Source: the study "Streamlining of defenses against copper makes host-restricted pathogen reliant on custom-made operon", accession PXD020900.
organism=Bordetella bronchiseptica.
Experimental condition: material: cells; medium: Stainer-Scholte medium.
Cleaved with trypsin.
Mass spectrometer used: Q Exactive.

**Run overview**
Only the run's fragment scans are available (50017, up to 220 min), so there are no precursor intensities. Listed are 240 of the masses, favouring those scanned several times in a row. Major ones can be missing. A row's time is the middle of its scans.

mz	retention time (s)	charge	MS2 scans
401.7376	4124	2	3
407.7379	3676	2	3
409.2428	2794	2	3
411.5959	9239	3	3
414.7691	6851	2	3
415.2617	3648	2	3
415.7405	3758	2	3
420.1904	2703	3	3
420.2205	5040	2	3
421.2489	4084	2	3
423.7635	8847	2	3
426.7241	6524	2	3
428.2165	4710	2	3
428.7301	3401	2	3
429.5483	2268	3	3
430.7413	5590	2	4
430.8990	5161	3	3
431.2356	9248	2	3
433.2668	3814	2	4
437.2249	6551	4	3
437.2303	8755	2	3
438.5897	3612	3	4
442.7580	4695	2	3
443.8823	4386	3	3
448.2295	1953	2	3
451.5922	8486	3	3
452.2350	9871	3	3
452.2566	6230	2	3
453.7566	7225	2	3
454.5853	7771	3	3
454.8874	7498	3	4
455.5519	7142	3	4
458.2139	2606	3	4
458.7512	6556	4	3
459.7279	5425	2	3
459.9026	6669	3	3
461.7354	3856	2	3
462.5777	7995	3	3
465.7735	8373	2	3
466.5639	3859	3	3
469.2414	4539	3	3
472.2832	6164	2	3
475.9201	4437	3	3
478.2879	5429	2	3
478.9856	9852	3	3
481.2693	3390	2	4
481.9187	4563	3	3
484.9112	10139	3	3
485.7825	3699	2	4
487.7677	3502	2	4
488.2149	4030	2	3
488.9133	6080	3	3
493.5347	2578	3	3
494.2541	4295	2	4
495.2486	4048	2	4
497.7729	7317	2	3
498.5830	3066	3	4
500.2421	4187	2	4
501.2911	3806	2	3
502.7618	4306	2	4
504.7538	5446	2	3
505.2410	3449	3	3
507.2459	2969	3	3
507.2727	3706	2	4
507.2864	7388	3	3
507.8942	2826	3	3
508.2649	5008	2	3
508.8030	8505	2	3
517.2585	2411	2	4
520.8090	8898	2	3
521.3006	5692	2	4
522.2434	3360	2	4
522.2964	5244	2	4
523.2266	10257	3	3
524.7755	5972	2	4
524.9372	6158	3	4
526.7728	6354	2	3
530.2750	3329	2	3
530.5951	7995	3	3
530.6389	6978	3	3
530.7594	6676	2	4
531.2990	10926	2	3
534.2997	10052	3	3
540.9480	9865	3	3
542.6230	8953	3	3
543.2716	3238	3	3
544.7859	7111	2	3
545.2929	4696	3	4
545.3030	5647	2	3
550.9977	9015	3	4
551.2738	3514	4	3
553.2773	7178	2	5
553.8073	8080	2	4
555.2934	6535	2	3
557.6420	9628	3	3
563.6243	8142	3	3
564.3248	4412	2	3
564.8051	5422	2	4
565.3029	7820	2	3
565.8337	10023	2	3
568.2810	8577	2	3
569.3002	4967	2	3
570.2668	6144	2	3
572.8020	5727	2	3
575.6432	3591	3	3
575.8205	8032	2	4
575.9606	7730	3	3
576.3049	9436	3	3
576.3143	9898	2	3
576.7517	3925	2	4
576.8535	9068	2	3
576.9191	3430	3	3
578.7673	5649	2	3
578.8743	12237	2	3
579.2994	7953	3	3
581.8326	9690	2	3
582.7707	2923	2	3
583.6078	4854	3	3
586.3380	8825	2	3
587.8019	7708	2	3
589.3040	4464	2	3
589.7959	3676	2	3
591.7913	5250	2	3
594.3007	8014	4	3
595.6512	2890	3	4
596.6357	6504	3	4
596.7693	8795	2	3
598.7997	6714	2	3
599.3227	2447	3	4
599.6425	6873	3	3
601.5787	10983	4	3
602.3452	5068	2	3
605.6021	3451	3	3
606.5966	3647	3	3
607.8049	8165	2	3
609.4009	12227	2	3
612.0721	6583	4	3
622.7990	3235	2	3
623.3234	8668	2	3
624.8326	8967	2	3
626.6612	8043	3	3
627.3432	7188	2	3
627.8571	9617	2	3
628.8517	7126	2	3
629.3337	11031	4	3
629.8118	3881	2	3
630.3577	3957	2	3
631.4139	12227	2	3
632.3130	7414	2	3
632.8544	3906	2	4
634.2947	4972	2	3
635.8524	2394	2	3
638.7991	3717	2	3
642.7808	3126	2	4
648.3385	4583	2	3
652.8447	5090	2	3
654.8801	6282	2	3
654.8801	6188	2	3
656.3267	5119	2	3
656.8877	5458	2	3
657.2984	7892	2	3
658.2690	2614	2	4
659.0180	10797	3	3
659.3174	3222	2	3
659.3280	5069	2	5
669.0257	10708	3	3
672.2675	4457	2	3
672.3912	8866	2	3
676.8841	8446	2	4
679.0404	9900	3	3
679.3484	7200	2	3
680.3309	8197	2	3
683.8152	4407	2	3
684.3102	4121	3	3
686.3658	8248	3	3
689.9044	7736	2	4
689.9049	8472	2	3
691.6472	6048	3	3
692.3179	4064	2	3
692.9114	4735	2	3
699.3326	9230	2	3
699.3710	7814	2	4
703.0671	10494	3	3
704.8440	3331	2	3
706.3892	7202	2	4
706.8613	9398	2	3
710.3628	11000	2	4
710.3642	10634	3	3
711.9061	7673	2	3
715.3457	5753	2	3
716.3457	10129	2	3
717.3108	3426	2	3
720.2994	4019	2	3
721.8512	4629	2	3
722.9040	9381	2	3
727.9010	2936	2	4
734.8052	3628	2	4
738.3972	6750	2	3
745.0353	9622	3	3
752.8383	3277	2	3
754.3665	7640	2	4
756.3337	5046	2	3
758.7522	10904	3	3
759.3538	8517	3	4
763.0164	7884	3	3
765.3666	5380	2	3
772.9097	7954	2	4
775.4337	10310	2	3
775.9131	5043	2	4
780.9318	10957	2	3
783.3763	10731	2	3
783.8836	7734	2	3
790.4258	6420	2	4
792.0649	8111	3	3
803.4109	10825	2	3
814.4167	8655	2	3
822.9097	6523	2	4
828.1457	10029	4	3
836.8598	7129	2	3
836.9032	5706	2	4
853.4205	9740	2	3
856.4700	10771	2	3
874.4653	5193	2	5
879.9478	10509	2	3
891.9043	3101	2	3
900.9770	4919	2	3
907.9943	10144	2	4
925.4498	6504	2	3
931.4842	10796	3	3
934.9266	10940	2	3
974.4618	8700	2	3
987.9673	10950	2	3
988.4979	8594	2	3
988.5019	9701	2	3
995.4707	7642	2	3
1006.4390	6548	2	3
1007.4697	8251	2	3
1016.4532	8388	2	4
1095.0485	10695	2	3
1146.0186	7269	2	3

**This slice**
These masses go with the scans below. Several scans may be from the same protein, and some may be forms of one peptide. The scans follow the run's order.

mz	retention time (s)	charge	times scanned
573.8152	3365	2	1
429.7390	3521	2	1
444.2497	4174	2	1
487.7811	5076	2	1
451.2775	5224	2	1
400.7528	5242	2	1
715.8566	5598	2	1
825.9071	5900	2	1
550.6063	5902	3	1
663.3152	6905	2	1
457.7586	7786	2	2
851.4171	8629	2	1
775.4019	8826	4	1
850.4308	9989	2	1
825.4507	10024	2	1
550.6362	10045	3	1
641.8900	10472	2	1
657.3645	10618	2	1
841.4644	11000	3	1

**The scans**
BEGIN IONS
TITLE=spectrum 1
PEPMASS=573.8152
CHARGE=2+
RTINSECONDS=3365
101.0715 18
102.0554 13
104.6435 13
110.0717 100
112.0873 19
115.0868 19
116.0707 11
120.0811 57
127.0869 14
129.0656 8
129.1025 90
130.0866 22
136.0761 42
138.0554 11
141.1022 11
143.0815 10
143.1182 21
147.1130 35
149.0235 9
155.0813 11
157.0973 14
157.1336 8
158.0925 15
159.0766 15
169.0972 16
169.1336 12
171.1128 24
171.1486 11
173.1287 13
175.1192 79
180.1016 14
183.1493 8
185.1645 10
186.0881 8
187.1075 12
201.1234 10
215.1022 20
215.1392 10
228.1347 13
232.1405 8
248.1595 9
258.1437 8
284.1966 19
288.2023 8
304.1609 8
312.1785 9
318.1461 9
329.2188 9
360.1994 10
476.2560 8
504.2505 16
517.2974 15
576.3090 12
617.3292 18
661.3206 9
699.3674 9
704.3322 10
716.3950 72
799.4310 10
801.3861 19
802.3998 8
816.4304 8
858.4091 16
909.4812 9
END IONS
Peak annotations: no assignments
Peptide call: no peptide assigned

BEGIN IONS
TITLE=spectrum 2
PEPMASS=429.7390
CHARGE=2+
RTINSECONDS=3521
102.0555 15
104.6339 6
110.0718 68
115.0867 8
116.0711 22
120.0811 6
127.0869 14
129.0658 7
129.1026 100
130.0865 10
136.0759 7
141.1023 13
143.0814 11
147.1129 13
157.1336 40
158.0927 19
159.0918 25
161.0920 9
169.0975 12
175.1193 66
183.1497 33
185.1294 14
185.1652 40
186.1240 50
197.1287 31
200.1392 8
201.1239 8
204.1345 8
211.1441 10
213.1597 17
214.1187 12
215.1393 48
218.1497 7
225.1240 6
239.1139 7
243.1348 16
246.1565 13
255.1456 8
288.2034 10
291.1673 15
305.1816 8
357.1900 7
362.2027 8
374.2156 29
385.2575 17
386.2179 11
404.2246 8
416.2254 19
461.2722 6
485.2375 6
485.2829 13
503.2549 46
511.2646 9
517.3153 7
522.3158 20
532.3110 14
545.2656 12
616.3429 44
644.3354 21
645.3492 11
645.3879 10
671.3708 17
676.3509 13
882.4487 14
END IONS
Peak annotations: 175.1193 is y1 | 246.1565 is y2 | 374.2156 is y3 | 503.2549 is y4 | 616.3429 is y5 | 243.1348 is b2 | 158.0927 is y1-NH3 | 357.1900 is y3-NH3 | 225.1240 is b2-H2O | 102.0555 is a1 | 215.1393 is a2
Peptide call: ELLEQAR
Confidence: 95%

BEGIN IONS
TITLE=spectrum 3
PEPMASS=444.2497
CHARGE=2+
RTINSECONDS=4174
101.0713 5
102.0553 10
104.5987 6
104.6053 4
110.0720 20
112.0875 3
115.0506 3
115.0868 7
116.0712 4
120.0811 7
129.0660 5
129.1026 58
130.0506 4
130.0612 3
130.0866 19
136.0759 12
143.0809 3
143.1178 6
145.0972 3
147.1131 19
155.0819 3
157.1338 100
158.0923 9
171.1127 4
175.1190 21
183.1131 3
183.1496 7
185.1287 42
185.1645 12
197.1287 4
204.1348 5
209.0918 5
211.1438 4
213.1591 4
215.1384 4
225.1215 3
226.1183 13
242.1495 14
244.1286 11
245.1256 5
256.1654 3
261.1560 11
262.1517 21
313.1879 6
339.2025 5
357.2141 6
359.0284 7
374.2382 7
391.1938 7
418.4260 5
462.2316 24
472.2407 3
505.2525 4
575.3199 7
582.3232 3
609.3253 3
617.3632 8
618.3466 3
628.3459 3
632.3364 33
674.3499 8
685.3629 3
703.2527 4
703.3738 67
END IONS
Peak annotations: 175.1190 is y1 | 262.1517 is y2 | 391.1938 is y3 | 462.2316 is y4 | 575.3199 is y5 | 632.3364 is y6 | 703.3738 is y7 | 185.1287 is b2 | 256.1654 is b3 | 313.1879 is b4 | 158.0923 is y1-NH3 | 245.1256 is y2-NH3 | 685.3629 is y7-H2O | 157.1338 is a2 | 101.0713 is AG-CO internal | 129.0660 is AG internal | 143.1178 is GL-CO internal | 171.1127 is GL internal | 242.1495 is LAG internal | 102.0553 is imm. E | 112.0875 is imm. R-NH3
Peptide call: ALAGLAESR
Confidence: 99%

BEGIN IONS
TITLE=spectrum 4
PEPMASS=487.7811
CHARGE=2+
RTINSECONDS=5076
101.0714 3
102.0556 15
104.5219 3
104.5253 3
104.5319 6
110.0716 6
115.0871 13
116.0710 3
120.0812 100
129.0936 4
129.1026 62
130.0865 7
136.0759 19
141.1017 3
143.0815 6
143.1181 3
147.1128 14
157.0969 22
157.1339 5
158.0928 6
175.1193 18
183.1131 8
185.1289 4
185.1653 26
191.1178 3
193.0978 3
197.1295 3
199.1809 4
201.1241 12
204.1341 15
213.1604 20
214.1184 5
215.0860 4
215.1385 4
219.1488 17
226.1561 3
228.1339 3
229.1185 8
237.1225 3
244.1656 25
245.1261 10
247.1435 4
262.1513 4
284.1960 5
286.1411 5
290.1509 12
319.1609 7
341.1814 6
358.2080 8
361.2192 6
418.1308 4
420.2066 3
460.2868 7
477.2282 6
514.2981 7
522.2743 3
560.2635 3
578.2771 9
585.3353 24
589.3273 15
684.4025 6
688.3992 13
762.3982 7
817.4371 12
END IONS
Peak annotations: 147.1128 is y1 | 204.1341 is y2 | 319.1609 is y3 | 420.2066 is y4 | 477.2282 is y5 | 578.2771 is y6 | 762.3982 is y8 | 213.1604 is b2 | 284.1960 is b3 | 129.1026 is y1-H2O | 130.0865 is y1-NH3 | 560.2635 is y6-H2O | 185.1653 is a2
Peptide call: VLAITGTN(+0.98)GK
Confidence: 99%
Probable second peptide in the scan: AAFVAGVNPK (2+, m/z 487.28): 143.0815 is b2 | 244.1656 is y2 | 290.1509 is b3 | 358.2080 is y3 | 514.2981 is y5 | 585.3353 is y6 | 684.4025 is y7

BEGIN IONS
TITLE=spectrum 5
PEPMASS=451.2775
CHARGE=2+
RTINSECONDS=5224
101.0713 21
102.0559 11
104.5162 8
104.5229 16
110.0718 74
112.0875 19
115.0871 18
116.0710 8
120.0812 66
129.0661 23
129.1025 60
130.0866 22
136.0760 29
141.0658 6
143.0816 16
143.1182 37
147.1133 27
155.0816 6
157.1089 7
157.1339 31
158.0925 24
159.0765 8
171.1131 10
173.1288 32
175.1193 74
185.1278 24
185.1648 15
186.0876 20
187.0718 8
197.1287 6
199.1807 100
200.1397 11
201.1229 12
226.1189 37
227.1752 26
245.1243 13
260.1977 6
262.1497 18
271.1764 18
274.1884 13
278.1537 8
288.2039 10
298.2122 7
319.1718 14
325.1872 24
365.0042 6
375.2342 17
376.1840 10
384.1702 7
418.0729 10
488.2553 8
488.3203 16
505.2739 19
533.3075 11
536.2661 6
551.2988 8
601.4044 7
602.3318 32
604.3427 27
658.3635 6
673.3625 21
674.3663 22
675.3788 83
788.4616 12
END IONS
Peak annotations: 175.1193 is y1 | 262.1497 is y2 | 375.2342 is y3 | 533.3075 is y5 | 604.3427 is y6 | 675.3788 is y7 | 788.4616 is y8 | 227.1752 is b2 | 298.2122 is b3 | 157.1089 is y1-H2O | 158.0925 is y1-NH3 | 245.1243 is y2-NH3 | 199.1807 is a2 | 112.0875 is imm. R-NH3
Peptide call: LIAATGLSR
Confidence: 99%

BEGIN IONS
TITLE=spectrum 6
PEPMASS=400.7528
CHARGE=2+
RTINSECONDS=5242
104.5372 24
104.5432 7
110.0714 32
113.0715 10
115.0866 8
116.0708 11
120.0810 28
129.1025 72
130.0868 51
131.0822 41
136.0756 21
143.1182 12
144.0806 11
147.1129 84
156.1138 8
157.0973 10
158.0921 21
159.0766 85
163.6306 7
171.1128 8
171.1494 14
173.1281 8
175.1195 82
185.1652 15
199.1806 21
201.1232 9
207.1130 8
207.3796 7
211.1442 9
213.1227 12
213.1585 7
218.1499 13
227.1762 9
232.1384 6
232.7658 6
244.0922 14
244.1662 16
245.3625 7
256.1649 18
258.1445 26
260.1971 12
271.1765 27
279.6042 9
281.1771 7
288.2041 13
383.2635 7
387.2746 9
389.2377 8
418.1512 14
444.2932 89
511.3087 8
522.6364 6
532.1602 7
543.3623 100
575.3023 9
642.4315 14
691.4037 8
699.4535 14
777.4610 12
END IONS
Peak annotations: 175.1195 is y1 | 288.2041 is y2 | 387.2746 is y3 | 444.2932 is y4 | 543.3623 is y5 | 642.4315 is y6 | 699.4535 is y7 | 159.0766 is b2 | 258.1445 is b3 | 158.0921 is y1-NH3 | 271.1765 is y2-NH3 | 131.0822 is a2 | 129.1025 is GV-CO internal | 157.0973 is GV internal | 185.1652 is VL-CO internal | 213.1585 is VL internal | 256.1649 is GVV internal
Peptide call: TGVVGVLR
Confidence: 99%

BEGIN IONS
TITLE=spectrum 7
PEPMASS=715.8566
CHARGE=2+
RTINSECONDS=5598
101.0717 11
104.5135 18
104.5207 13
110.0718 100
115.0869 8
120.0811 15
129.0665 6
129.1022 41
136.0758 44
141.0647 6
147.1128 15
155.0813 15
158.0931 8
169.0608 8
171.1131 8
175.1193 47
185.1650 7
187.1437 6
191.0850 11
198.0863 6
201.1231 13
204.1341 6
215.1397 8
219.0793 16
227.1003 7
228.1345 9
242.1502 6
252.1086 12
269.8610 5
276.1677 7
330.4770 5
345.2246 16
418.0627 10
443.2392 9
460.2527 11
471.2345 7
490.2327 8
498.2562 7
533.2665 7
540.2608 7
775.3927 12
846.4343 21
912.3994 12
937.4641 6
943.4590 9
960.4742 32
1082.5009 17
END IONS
Peak annotations: 175.1193 is y1 | 345.2246 is y3 | 460.2527 is y4 | 775.3927 is y7 | 846.4343 is y8 | 960.4742 is y9 | 171.1131 is b2 | 471.2345 is b4 | 158.0931 is y1-NH3 | 540.2608 is y10-H2O++ | 443.2392 is a4 | 201.1231 is SL internal | 252.1086 is HN internal | 110.0718 is imm. H | 136.0758 is imm. Y
Peptide call: LGYHNASLDDVAR
Confidence: 99%

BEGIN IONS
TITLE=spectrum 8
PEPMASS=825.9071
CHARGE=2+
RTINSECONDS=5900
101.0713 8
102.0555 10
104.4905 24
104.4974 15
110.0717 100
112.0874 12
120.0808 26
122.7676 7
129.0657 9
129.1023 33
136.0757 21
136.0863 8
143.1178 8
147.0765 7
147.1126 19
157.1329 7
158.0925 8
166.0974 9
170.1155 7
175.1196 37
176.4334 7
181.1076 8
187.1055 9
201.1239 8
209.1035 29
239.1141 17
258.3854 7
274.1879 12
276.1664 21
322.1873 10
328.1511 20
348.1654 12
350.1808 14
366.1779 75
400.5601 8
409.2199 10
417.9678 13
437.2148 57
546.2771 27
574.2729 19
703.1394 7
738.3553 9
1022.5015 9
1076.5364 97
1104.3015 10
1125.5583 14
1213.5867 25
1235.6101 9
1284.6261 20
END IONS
Peak annotations: 175.1196 is y1 | 276.1664 is y2 | 1076.5364 is y9 | 1213.5867 is y10 | 1284.6261 is y11 | 366.1779 is b3 | 437.2148 is b4 | 574.2729 is b5 | 738.3553 is b13++ | 158.0925 is y1-NH3 | 348.1654 is b3-H2O | 201.1239 is a2 | 409.2199 is a4 | 546.2771 is a5 | 181.1076 is HA-CO internal | 209.1035 is HA internal | 322.1873 is IHA internal | 102.0555 is imm. E | 110.0717 is imm. H | 112.0874 is imm. R-NH3 | 120.0808 is imm. F
Peptide call: DIHAHPELAFNETR selected as M+1
Confidence: 85%

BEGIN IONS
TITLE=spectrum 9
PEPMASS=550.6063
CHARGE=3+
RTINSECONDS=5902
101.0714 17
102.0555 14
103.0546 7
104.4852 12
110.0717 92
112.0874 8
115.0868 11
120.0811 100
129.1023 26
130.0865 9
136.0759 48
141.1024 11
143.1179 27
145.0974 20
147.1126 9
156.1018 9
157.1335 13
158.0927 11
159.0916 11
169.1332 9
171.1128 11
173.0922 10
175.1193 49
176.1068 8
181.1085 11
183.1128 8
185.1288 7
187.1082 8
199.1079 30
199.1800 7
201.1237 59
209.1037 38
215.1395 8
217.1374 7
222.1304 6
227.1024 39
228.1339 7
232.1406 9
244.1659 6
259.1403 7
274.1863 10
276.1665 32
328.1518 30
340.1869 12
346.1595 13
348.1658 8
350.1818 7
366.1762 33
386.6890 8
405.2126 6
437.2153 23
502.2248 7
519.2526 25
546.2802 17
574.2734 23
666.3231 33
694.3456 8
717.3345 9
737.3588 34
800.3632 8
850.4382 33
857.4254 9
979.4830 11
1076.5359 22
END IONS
Peak annotations: 175.1193 is y1 | 276.1665 is y2 | 405.2126 is y3 | 519.2526 is y4 | 666.3231 is y5 | 737.3588 is y6 | 850.4382 is y7 | 979.4830 is y8 | 1076.5359 is y9 | 366.1762 is b3 | 437.2153 is b4 | 574.2734 is b5 | 800.3632 is b7 | 158.0927 is y1-NH3 | 259.1403 is y2-NH3 | 502.2248 is y4-NH3 | 348.1658 is b3-H2O | 201.1237 is a2 | 546.2802 is a5 | 157.1335 is LA-CO internal | 181.1085 is HA-CO internal | 185.1288 is LA internal | 199.1079 is PE-CO internal | 209.1037 is HA internal | 227.1024 is PE internal | 340.1869 is PEL internal | 346.1595 is HAH internal | 102.0555 is imm. E | 110.0717 is imm. H | 112.0874 is imm. R-NH3 | 120.0811 is imm. F
Peptide call: DIHAHPELAFNETR
Confidence: 99%

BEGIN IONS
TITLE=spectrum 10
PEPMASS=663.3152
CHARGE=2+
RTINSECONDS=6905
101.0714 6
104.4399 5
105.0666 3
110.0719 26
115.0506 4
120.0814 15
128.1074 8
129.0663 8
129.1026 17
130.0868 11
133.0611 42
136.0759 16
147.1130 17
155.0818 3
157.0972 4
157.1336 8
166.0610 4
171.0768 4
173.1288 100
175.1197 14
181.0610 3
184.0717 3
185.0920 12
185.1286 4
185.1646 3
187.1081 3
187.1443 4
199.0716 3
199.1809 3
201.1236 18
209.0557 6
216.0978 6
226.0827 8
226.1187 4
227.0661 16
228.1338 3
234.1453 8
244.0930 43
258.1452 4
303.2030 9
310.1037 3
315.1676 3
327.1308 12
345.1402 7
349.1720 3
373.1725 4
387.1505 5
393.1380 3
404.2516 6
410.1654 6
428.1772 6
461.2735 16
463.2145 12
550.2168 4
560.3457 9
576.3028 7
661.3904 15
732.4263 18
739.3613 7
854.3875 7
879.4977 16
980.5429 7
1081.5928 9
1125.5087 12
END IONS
Peak annotations: 147.1130 is y1 | 234.1453 is y2 | 349.1720 is y3 | 463.2145 is y4 | 576.3028 is y5 | 739.3613 is y6 | 854.3875 is y7 | 1125.5087 is y10 | 201.1236 is b2 | 258.1452 is b3 | 373.1725 is b4 | 129.1026 is y1-H2O | 130.0868 is y1-NH3 | 173.1288 is a2 | 387.1505 is GDVD internal | 136.0759 is imm. Y
Peptide call: SIGDVDYINDSK
Confidence: 99%

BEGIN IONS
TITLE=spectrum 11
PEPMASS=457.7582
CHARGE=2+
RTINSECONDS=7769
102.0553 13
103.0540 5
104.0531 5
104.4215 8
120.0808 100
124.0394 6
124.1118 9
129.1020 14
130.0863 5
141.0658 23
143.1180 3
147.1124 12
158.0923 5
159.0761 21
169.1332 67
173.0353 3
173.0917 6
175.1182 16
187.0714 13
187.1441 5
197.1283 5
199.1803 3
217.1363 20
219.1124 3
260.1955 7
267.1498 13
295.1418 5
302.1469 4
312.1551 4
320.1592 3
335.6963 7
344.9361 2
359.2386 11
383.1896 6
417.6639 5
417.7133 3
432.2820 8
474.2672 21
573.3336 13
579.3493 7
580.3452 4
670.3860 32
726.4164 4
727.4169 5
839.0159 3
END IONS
Peak annotations: 175.1182 is y1 | 359.2386 is y3 | 474.2672 is y4 | 573.3336 is y5 | 670.3860 is y6 | 335.6963 is y6++ | 158.0923 is y1-NH3 | 217.1363 is a2 | 312.1551 is PVD internal | 383.1896 is PVDA internal | 104.0531 is imm. M
Peptide call: LMPVDALR
Confidence: 90%

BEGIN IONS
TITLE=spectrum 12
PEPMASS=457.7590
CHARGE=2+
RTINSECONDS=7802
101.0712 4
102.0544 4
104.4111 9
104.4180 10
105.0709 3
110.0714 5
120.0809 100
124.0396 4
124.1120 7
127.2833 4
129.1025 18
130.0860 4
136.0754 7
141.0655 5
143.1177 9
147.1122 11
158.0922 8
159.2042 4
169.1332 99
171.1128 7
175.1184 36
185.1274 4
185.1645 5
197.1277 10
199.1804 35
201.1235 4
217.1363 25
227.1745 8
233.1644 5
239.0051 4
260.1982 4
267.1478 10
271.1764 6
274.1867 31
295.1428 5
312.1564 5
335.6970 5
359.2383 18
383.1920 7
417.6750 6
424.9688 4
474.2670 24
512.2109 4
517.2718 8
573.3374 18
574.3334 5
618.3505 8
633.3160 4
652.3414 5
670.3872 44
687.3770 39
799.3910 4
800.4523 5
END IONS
Same precursor as scan 11. Shared peaks include that scan's y1, y3, y4, y5, y6 and y6++.
Peak annotations: 175.1184 is y1 | 359.2383 is y3 | 474.2670 is y4 | 573.3374 is y5 | 670.3872 is y6 | 335.6970 is y6++ | 158.0922 is y1-NH3 | 271.1764 is y2-NH3 | 217.1363 is a2 | 312.1564 is PVD internal | 383.1920 is PVDA internal
Peptide call: LMPVDALR
Confidence: 95%

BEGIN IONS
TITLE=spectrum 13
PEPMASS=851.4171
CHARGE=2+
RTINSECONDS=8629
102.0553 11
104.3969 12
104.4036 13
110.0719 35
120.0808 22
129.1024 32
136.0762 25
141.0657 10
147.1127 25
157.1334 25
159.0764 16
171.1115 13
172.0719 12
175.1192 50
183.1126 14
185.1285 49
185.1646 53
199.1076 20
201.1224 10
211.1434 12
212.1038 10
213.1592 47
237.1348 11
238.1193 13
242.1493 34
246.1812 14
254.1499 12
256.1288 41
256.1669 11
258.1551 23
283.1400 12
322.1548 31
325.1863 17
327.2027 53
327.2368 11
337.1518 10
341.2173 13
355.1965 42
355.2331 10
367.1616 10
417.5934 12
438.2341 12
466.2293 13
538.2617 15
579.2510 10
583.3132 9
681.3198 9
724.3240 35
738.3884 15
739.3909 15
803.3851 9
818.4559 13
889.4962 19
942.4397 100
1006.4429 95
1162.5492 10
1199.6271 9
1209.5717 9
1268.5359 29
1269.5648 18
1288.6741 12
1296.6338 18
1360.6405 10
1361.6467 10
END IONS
Peak annotations: 175.1192 is y1 | 322.1548 is y2 | 579.2510 is y5 | 1006.4429 is y9 | 1162.5492 is y11 | 1360.6405 is y13 | 213.1592 is b2 | 258.1551 is y2-CH4SO | 1296.6338 is y13-CH4SO | 185.1646 is a2 | 238.1193 is PTG-H2O internal | 242.1493 is VAA internal | 254.1499 is GVP internal | 256.1288 is PTG internal | 355.1965 is PTGV internal | 102.0553 is imm. E | 1361.6467 is y13 iso1
Peptide call: VLEPTGVPC(+57.02)VAAADM(+15.99)R
Confidence: 90%

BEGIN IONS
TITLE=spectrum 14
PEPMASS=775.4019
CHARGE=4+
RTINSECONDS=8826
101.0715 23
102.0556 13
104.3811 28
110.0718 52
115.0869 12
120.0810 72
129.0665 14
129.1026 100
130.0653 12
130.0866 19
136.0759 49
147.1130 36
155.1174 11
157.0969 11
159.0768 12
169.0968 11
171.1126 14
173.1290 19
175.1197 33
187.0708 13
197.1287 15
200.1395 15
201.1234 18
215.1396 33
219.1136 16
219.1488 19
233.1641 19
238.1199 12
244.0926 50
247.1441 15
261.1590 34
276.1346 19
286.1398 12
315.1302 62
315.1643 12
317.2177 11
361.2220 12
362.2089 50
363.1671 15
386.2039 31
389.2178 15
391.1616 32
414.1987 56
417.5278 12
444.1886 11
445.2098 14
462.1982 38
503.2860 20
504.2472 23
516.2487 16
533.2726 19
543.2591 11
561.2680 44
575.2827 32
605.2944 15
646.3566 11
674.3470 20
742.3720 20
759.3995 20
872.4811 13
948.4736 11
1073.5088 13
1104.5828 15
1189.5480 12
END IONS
Peak annotations: 147.1130 is y1 | 317.2177 is y3 | 503.2860 is y5 | 759.3995 is y7 | 872.4811 is y8 | 948.4736 is y18++ | 200.1395 is b2 | 1104.5828 is b12 | 129.1026 is y1-H2O | 130.0866 is y1-NH3 | 742.3720 is y7-NH3 | 169.0968 is b4-NH3++ | 101.0715 is imm. Q | 102.0556 is imm. E | 110.0718 is imm. H | 136.0759 is imm. Y
Peptide call: AKPGTLTYGSAGVGQSN(+0.98)HLSGELLQQDAGIK
Confidence: 55%
Next best: AKPGTLTYGSAGVGQSNHLSGELLQQDAGIK selected as M+1 (confidence 20%); AKPGTLTYGSAGVGQ(+0.98)SNHLSGELLQQDAGIK (confidence 15%)
The extra dalton could be deamidation or an isotope peak.

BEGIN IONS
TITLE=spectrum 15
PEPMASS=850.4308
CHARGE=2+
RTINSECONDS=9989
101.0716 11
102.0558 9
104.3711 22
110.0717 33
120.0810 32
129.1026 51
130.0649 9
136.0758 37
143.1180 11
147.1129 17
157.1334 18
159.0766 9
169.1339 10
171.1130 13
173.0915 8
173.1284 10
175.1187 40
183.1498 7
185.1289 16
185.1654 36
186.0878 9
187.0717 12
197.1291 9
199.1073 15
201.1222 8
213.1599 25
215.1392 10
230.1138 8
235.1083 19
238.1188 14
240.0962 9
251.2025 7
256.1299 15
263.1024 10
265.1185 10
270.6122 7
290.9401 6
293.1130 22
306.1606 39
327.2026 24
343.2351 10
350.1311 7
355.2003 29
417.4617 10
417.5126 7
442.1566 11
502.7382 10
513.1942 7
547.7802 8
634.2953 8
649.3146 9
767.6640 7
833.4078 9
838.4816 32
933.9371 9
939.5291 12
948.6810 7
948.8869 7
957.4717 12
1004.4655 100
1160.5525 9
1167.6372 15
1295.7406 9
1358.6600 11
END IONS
Peak annotations: 175.1187 is y1 | 306.1606 is y2 | 634.2953 is y6 | 1004.4655 is y9 | 502.7382 is y9++ | 1160.5525 is y11 | 1358.6600 is y13 | 213.1599 is b2 | 185.1654 is a2 | 238.1188 is PTG-H2O internal | 256.1299 is PTG internal | 355.2003 is PTGV internal | 102.0558 is imm. E
Peptide call: VLEPTGVPC(+71.04)VAAADMR
Confidence: 35%

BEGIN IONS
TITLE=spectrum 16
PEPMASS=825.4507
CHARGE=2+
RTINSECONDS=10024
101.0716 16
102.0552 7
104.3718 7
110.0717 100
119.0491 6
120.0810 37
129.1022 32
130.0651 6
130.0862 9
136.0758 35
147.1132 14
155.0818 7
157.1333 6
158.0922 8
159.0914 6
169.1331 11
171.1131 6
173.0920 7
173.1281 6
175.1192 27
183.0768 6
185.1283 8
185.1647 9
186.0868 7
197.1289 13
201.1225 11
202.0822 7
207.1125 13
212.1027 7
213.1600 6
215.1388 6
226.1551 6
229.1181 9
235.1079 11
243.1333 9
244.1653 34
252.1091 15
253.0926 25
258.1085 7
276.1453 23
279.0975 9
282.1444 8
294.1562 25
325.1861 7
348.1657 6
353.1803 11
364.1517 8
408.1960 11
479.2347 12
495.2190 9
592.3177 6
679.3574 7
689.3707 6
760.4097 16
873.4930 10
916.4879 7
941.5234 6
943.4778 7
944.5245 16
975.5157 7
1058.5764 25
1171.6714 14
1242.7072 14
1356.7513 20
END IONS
Peak annotations: 175.1192 is y1 | 689.3707 is y6 | 760.4097 is y7 | 873.4930 is y8 | 944.5245 is y9 | 1058.5764 is y10 | 1171.6714 is y11 | 1242.7072 is y12 | 1356.7513 is y13 | 294.1562 is b3 | 408.1960 is b4 | 479.2347 is b5 | 592.3177 is b6 | 158.0922 is y1-NH3 | 276.1453 is b3-H2O | 129.1022 is a2 | 157.1333 is AL-CO internal | 185.1283 is AL internal | 186.0868 is NA internal | 252.1091 is HN internal | 101.0716 is imm. Q | 110.0717 is imm. H
Peptide call: GVHNALNALAAMQLAR
Confidence: 99%

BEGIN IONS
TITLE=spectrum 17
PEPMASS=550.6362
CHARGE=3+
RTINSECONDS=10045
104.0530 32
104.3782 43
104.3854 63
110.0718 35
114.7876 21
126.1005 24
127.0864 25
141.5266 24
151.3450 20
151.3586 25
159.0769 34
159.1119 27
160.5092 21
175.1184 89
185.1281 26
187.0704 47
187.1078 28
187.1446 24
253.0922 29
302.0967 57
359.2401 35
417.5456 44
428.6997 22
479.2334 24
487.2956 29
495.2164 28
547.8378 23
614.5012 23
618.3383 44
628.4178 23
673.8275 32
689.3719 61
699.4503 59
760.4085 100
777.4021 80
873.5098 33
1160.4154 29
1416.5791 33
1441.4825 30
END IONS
The same neutral mass as scan 16, at another charge and at about the same time. The peaks in common include scan 16's b5, y1, y6, y7 and y8.
Peak annotations: 175.1184 is y1 | 359.2401 is y3 | 487.2956 is y4 | 618.3383 is y5 | 689.3719 is y6 | 760.4085 is y7 | 873.5098 is y8 | 479.2334 is b5 | 777.4021 is b8 | 104.0530 is imm. M | 110.0718 is imm. H
Peptide call: GVHNALNALAAMQLAR
Confidence: 99%

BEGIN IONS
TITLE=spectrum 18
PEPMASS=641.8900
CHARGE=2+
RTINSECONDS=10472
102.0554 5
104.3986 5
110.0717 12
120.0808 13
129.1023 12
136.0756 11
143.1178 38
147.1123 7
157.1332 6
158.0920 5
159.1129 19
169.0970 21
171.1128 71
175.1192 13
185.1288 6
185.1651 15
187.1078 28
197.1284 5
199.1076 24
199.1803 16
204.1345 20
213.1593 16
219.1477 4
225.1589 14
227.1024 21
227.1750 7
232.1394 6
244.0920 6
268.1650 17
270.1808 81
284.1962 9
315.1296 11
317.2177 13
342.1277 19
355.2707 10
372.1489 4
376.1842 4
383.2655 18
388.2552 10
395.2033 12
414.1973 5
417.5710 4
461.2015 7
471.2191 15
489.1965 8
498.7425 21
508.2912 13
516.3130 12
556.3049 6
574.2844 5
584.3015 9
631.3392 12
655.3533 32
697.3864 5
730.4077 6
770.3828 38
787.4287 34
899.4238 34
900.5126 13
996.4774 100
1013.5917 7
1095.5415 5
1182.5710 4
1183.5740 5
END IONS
Peak annotations: 147.1123 is y1 | 204.1345 is y2 | 317.2177 is y3 | 388.2552 is y4 | 516.3130 is y6 | 631.3392 is y7 | 730.4077 is y8 | 787.4287 is y9 | 900.5126 is y10 | 1013.5917 is y11 | 171.1128 is b2 | 270.1808 is b3 | 383.2655 is b4 | 129.1023 is y1-H2O | 187.1078 is y2-NH3 | 143.1178 is a2 | 355.2707 is a4 | 244.0920 is DGA internal | 284.1962 is LIG internal | 315.1296 is DGAA internal
Peptide call: AVVLIGVDGAAIGK
Confidence: 99%
Probable second peptide in the scan: VSVPEDFLYGR (2+, m/z 641.33): 175.1192 is y1 | 232.1394 is y2 | 395.2033 is y3 | 655.3533 is y5 | 770.3828 is y6 | 899.4238 is y7 | 996.4774 is y8 | 1095.5415 is y9 | 1182.5710 is y10

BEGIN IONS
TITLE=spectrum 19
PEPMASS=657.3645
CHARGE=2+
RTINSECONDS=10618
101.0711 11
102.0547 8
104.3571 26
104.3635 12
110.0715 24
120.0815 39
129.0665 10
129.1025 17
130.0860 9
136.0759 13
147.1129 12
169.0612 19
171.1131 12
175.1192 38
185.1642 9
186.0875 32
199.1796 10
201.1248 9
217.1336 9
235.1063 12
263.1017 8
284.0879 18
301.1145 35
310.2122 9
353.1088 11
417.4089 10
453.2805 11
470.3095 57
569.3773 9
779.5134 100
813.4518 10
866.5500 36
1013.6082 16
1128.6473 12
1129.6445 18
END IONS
Peak annotations: 175.1192 is y1 | 470.3095 is y4 | 569.3773 is y5 | 779.5134 is y7 | 866.5500 is y8 | 1013.6082 is y9 | 1128.6473 is y10 | 186.0875 is b2 | 301.1145 is b3 | 453.2805 is y4-NH3 | 169.0612 is b2-NH3 | 284.0879 is b3-NH3 | 235.1063 is FS internal | 263.1017 is DF internal | 310.2122 is PLV internal | 101.0711 is imm. Q | 120.0815 is imm. F
Peptide call: GQDFSPLVPVVR
Confidence: 99%

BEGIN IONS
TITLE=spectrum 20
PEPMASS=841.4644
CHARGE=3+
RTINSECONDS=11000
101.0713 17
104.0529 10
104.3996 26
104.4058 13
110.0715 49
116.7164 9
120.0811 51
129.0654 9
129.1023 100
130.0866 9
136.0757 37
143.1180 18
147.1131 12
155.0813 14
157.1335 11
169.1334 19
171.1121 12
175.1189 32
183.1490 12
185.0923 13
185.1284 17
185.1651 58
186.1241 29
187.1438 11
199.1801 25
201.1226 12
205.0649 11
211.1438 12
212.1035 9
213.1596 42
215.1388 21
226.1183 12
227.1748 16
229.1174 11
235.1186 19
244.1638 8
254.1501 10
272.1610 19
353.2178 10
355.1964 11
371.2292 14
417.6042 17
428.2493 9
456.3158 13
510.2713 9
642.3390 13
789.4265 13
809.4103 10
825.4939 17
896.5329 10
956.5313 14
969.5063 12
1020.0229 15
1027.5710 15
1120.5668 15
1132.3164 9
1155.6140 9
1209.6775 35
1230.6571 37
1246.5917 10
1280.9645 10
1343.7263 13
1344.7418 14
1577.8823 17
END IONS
Peak annotations: no assignments
Peptide call: none found

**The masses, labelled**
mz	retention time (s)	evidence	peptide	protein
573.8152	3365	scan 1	unassigned	-
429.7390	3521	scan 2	ELLEQAR	murD
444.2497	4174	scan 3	ALAGLAESR	murD
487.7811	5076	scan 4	VLAITGTN(+0.98)GK	murD
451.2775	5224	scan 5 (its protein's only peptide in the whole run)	LIAATGLSR	Tripartite tricarboxylate transporter family receptor (A0ABR4RJU3) (rests on one peptide)
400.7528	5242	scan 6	TGVVGVLR	Amidohydrolase (A0ABR4RHI9)
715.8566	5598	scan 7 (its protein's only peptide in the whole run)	LGYHNASLDDVAR	Transcriptional regulator, TetR family (A0ABR4RIG3) (rests on one peptide)
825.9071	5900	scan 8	DIHAHPELAFNETR selected as M+1	Amidohydrolase (A0ABR4RHI9)
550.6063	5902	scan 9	DIHAHPELAFNETR	Amidohydrolase (A0ABR4RHI9)
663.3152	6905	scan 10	SIGDVDYINDSK	murD
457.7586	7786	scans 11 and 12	LMPVDALR	murD
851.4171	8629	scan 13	VLEPTGVPC(+57.02)VAAADM(+15.99)R	murD
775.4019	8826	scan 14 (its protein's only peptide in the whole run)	AKPGTLTYGSAGVGQSN(+0.98)HLSGELLQQDAGIK (uncertain)	Tripartite tricarboxylate transporter family receptor (A0ABR4RJU3) (rests on one peptide)
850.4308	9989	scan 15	VLEPTGVPC(+71.04)VAAADMR (only a guess)	murD, if the peptide is right
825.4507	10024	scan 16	GVHNALNALAAMQLAR	murD
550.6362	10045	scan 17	GVHNALNALAAMQLAR	murD
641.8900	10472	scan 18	AVVLIGVDGAAIGK	murD
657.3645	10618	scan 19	GQDFSPLVPVVR	murD
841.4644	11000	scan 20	unassigned	-

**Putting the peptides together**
- Scans 2, 3, 4, 10, 11, 12, 13, 16, 17, 18 and 19: 9 peptides of UDP-N-acetylmuramoylalanine--D-glutamate ligase (murD, Q7WFS0). These scans cover residues 97-103, 119-127, 133-142, 320-327, 330-345, 373-384, 412-423 and 428-457 of its 510 residues. Scan 15 may belong here too.
- Scans 5 and 14: 2 peptides of Tripartite tricarboxylate transporter family receptor (L490_4540, A0ABR4RJU3). These scans cover residues 155-185 and 227-235 of its 330 residues.
- Scans 6, 8 and 9: 2 peptides of Amidohydrolase (L490_4832, A0ABR4RHI9). These scans cover residues 20-33 and 56-63 of its 399 residues.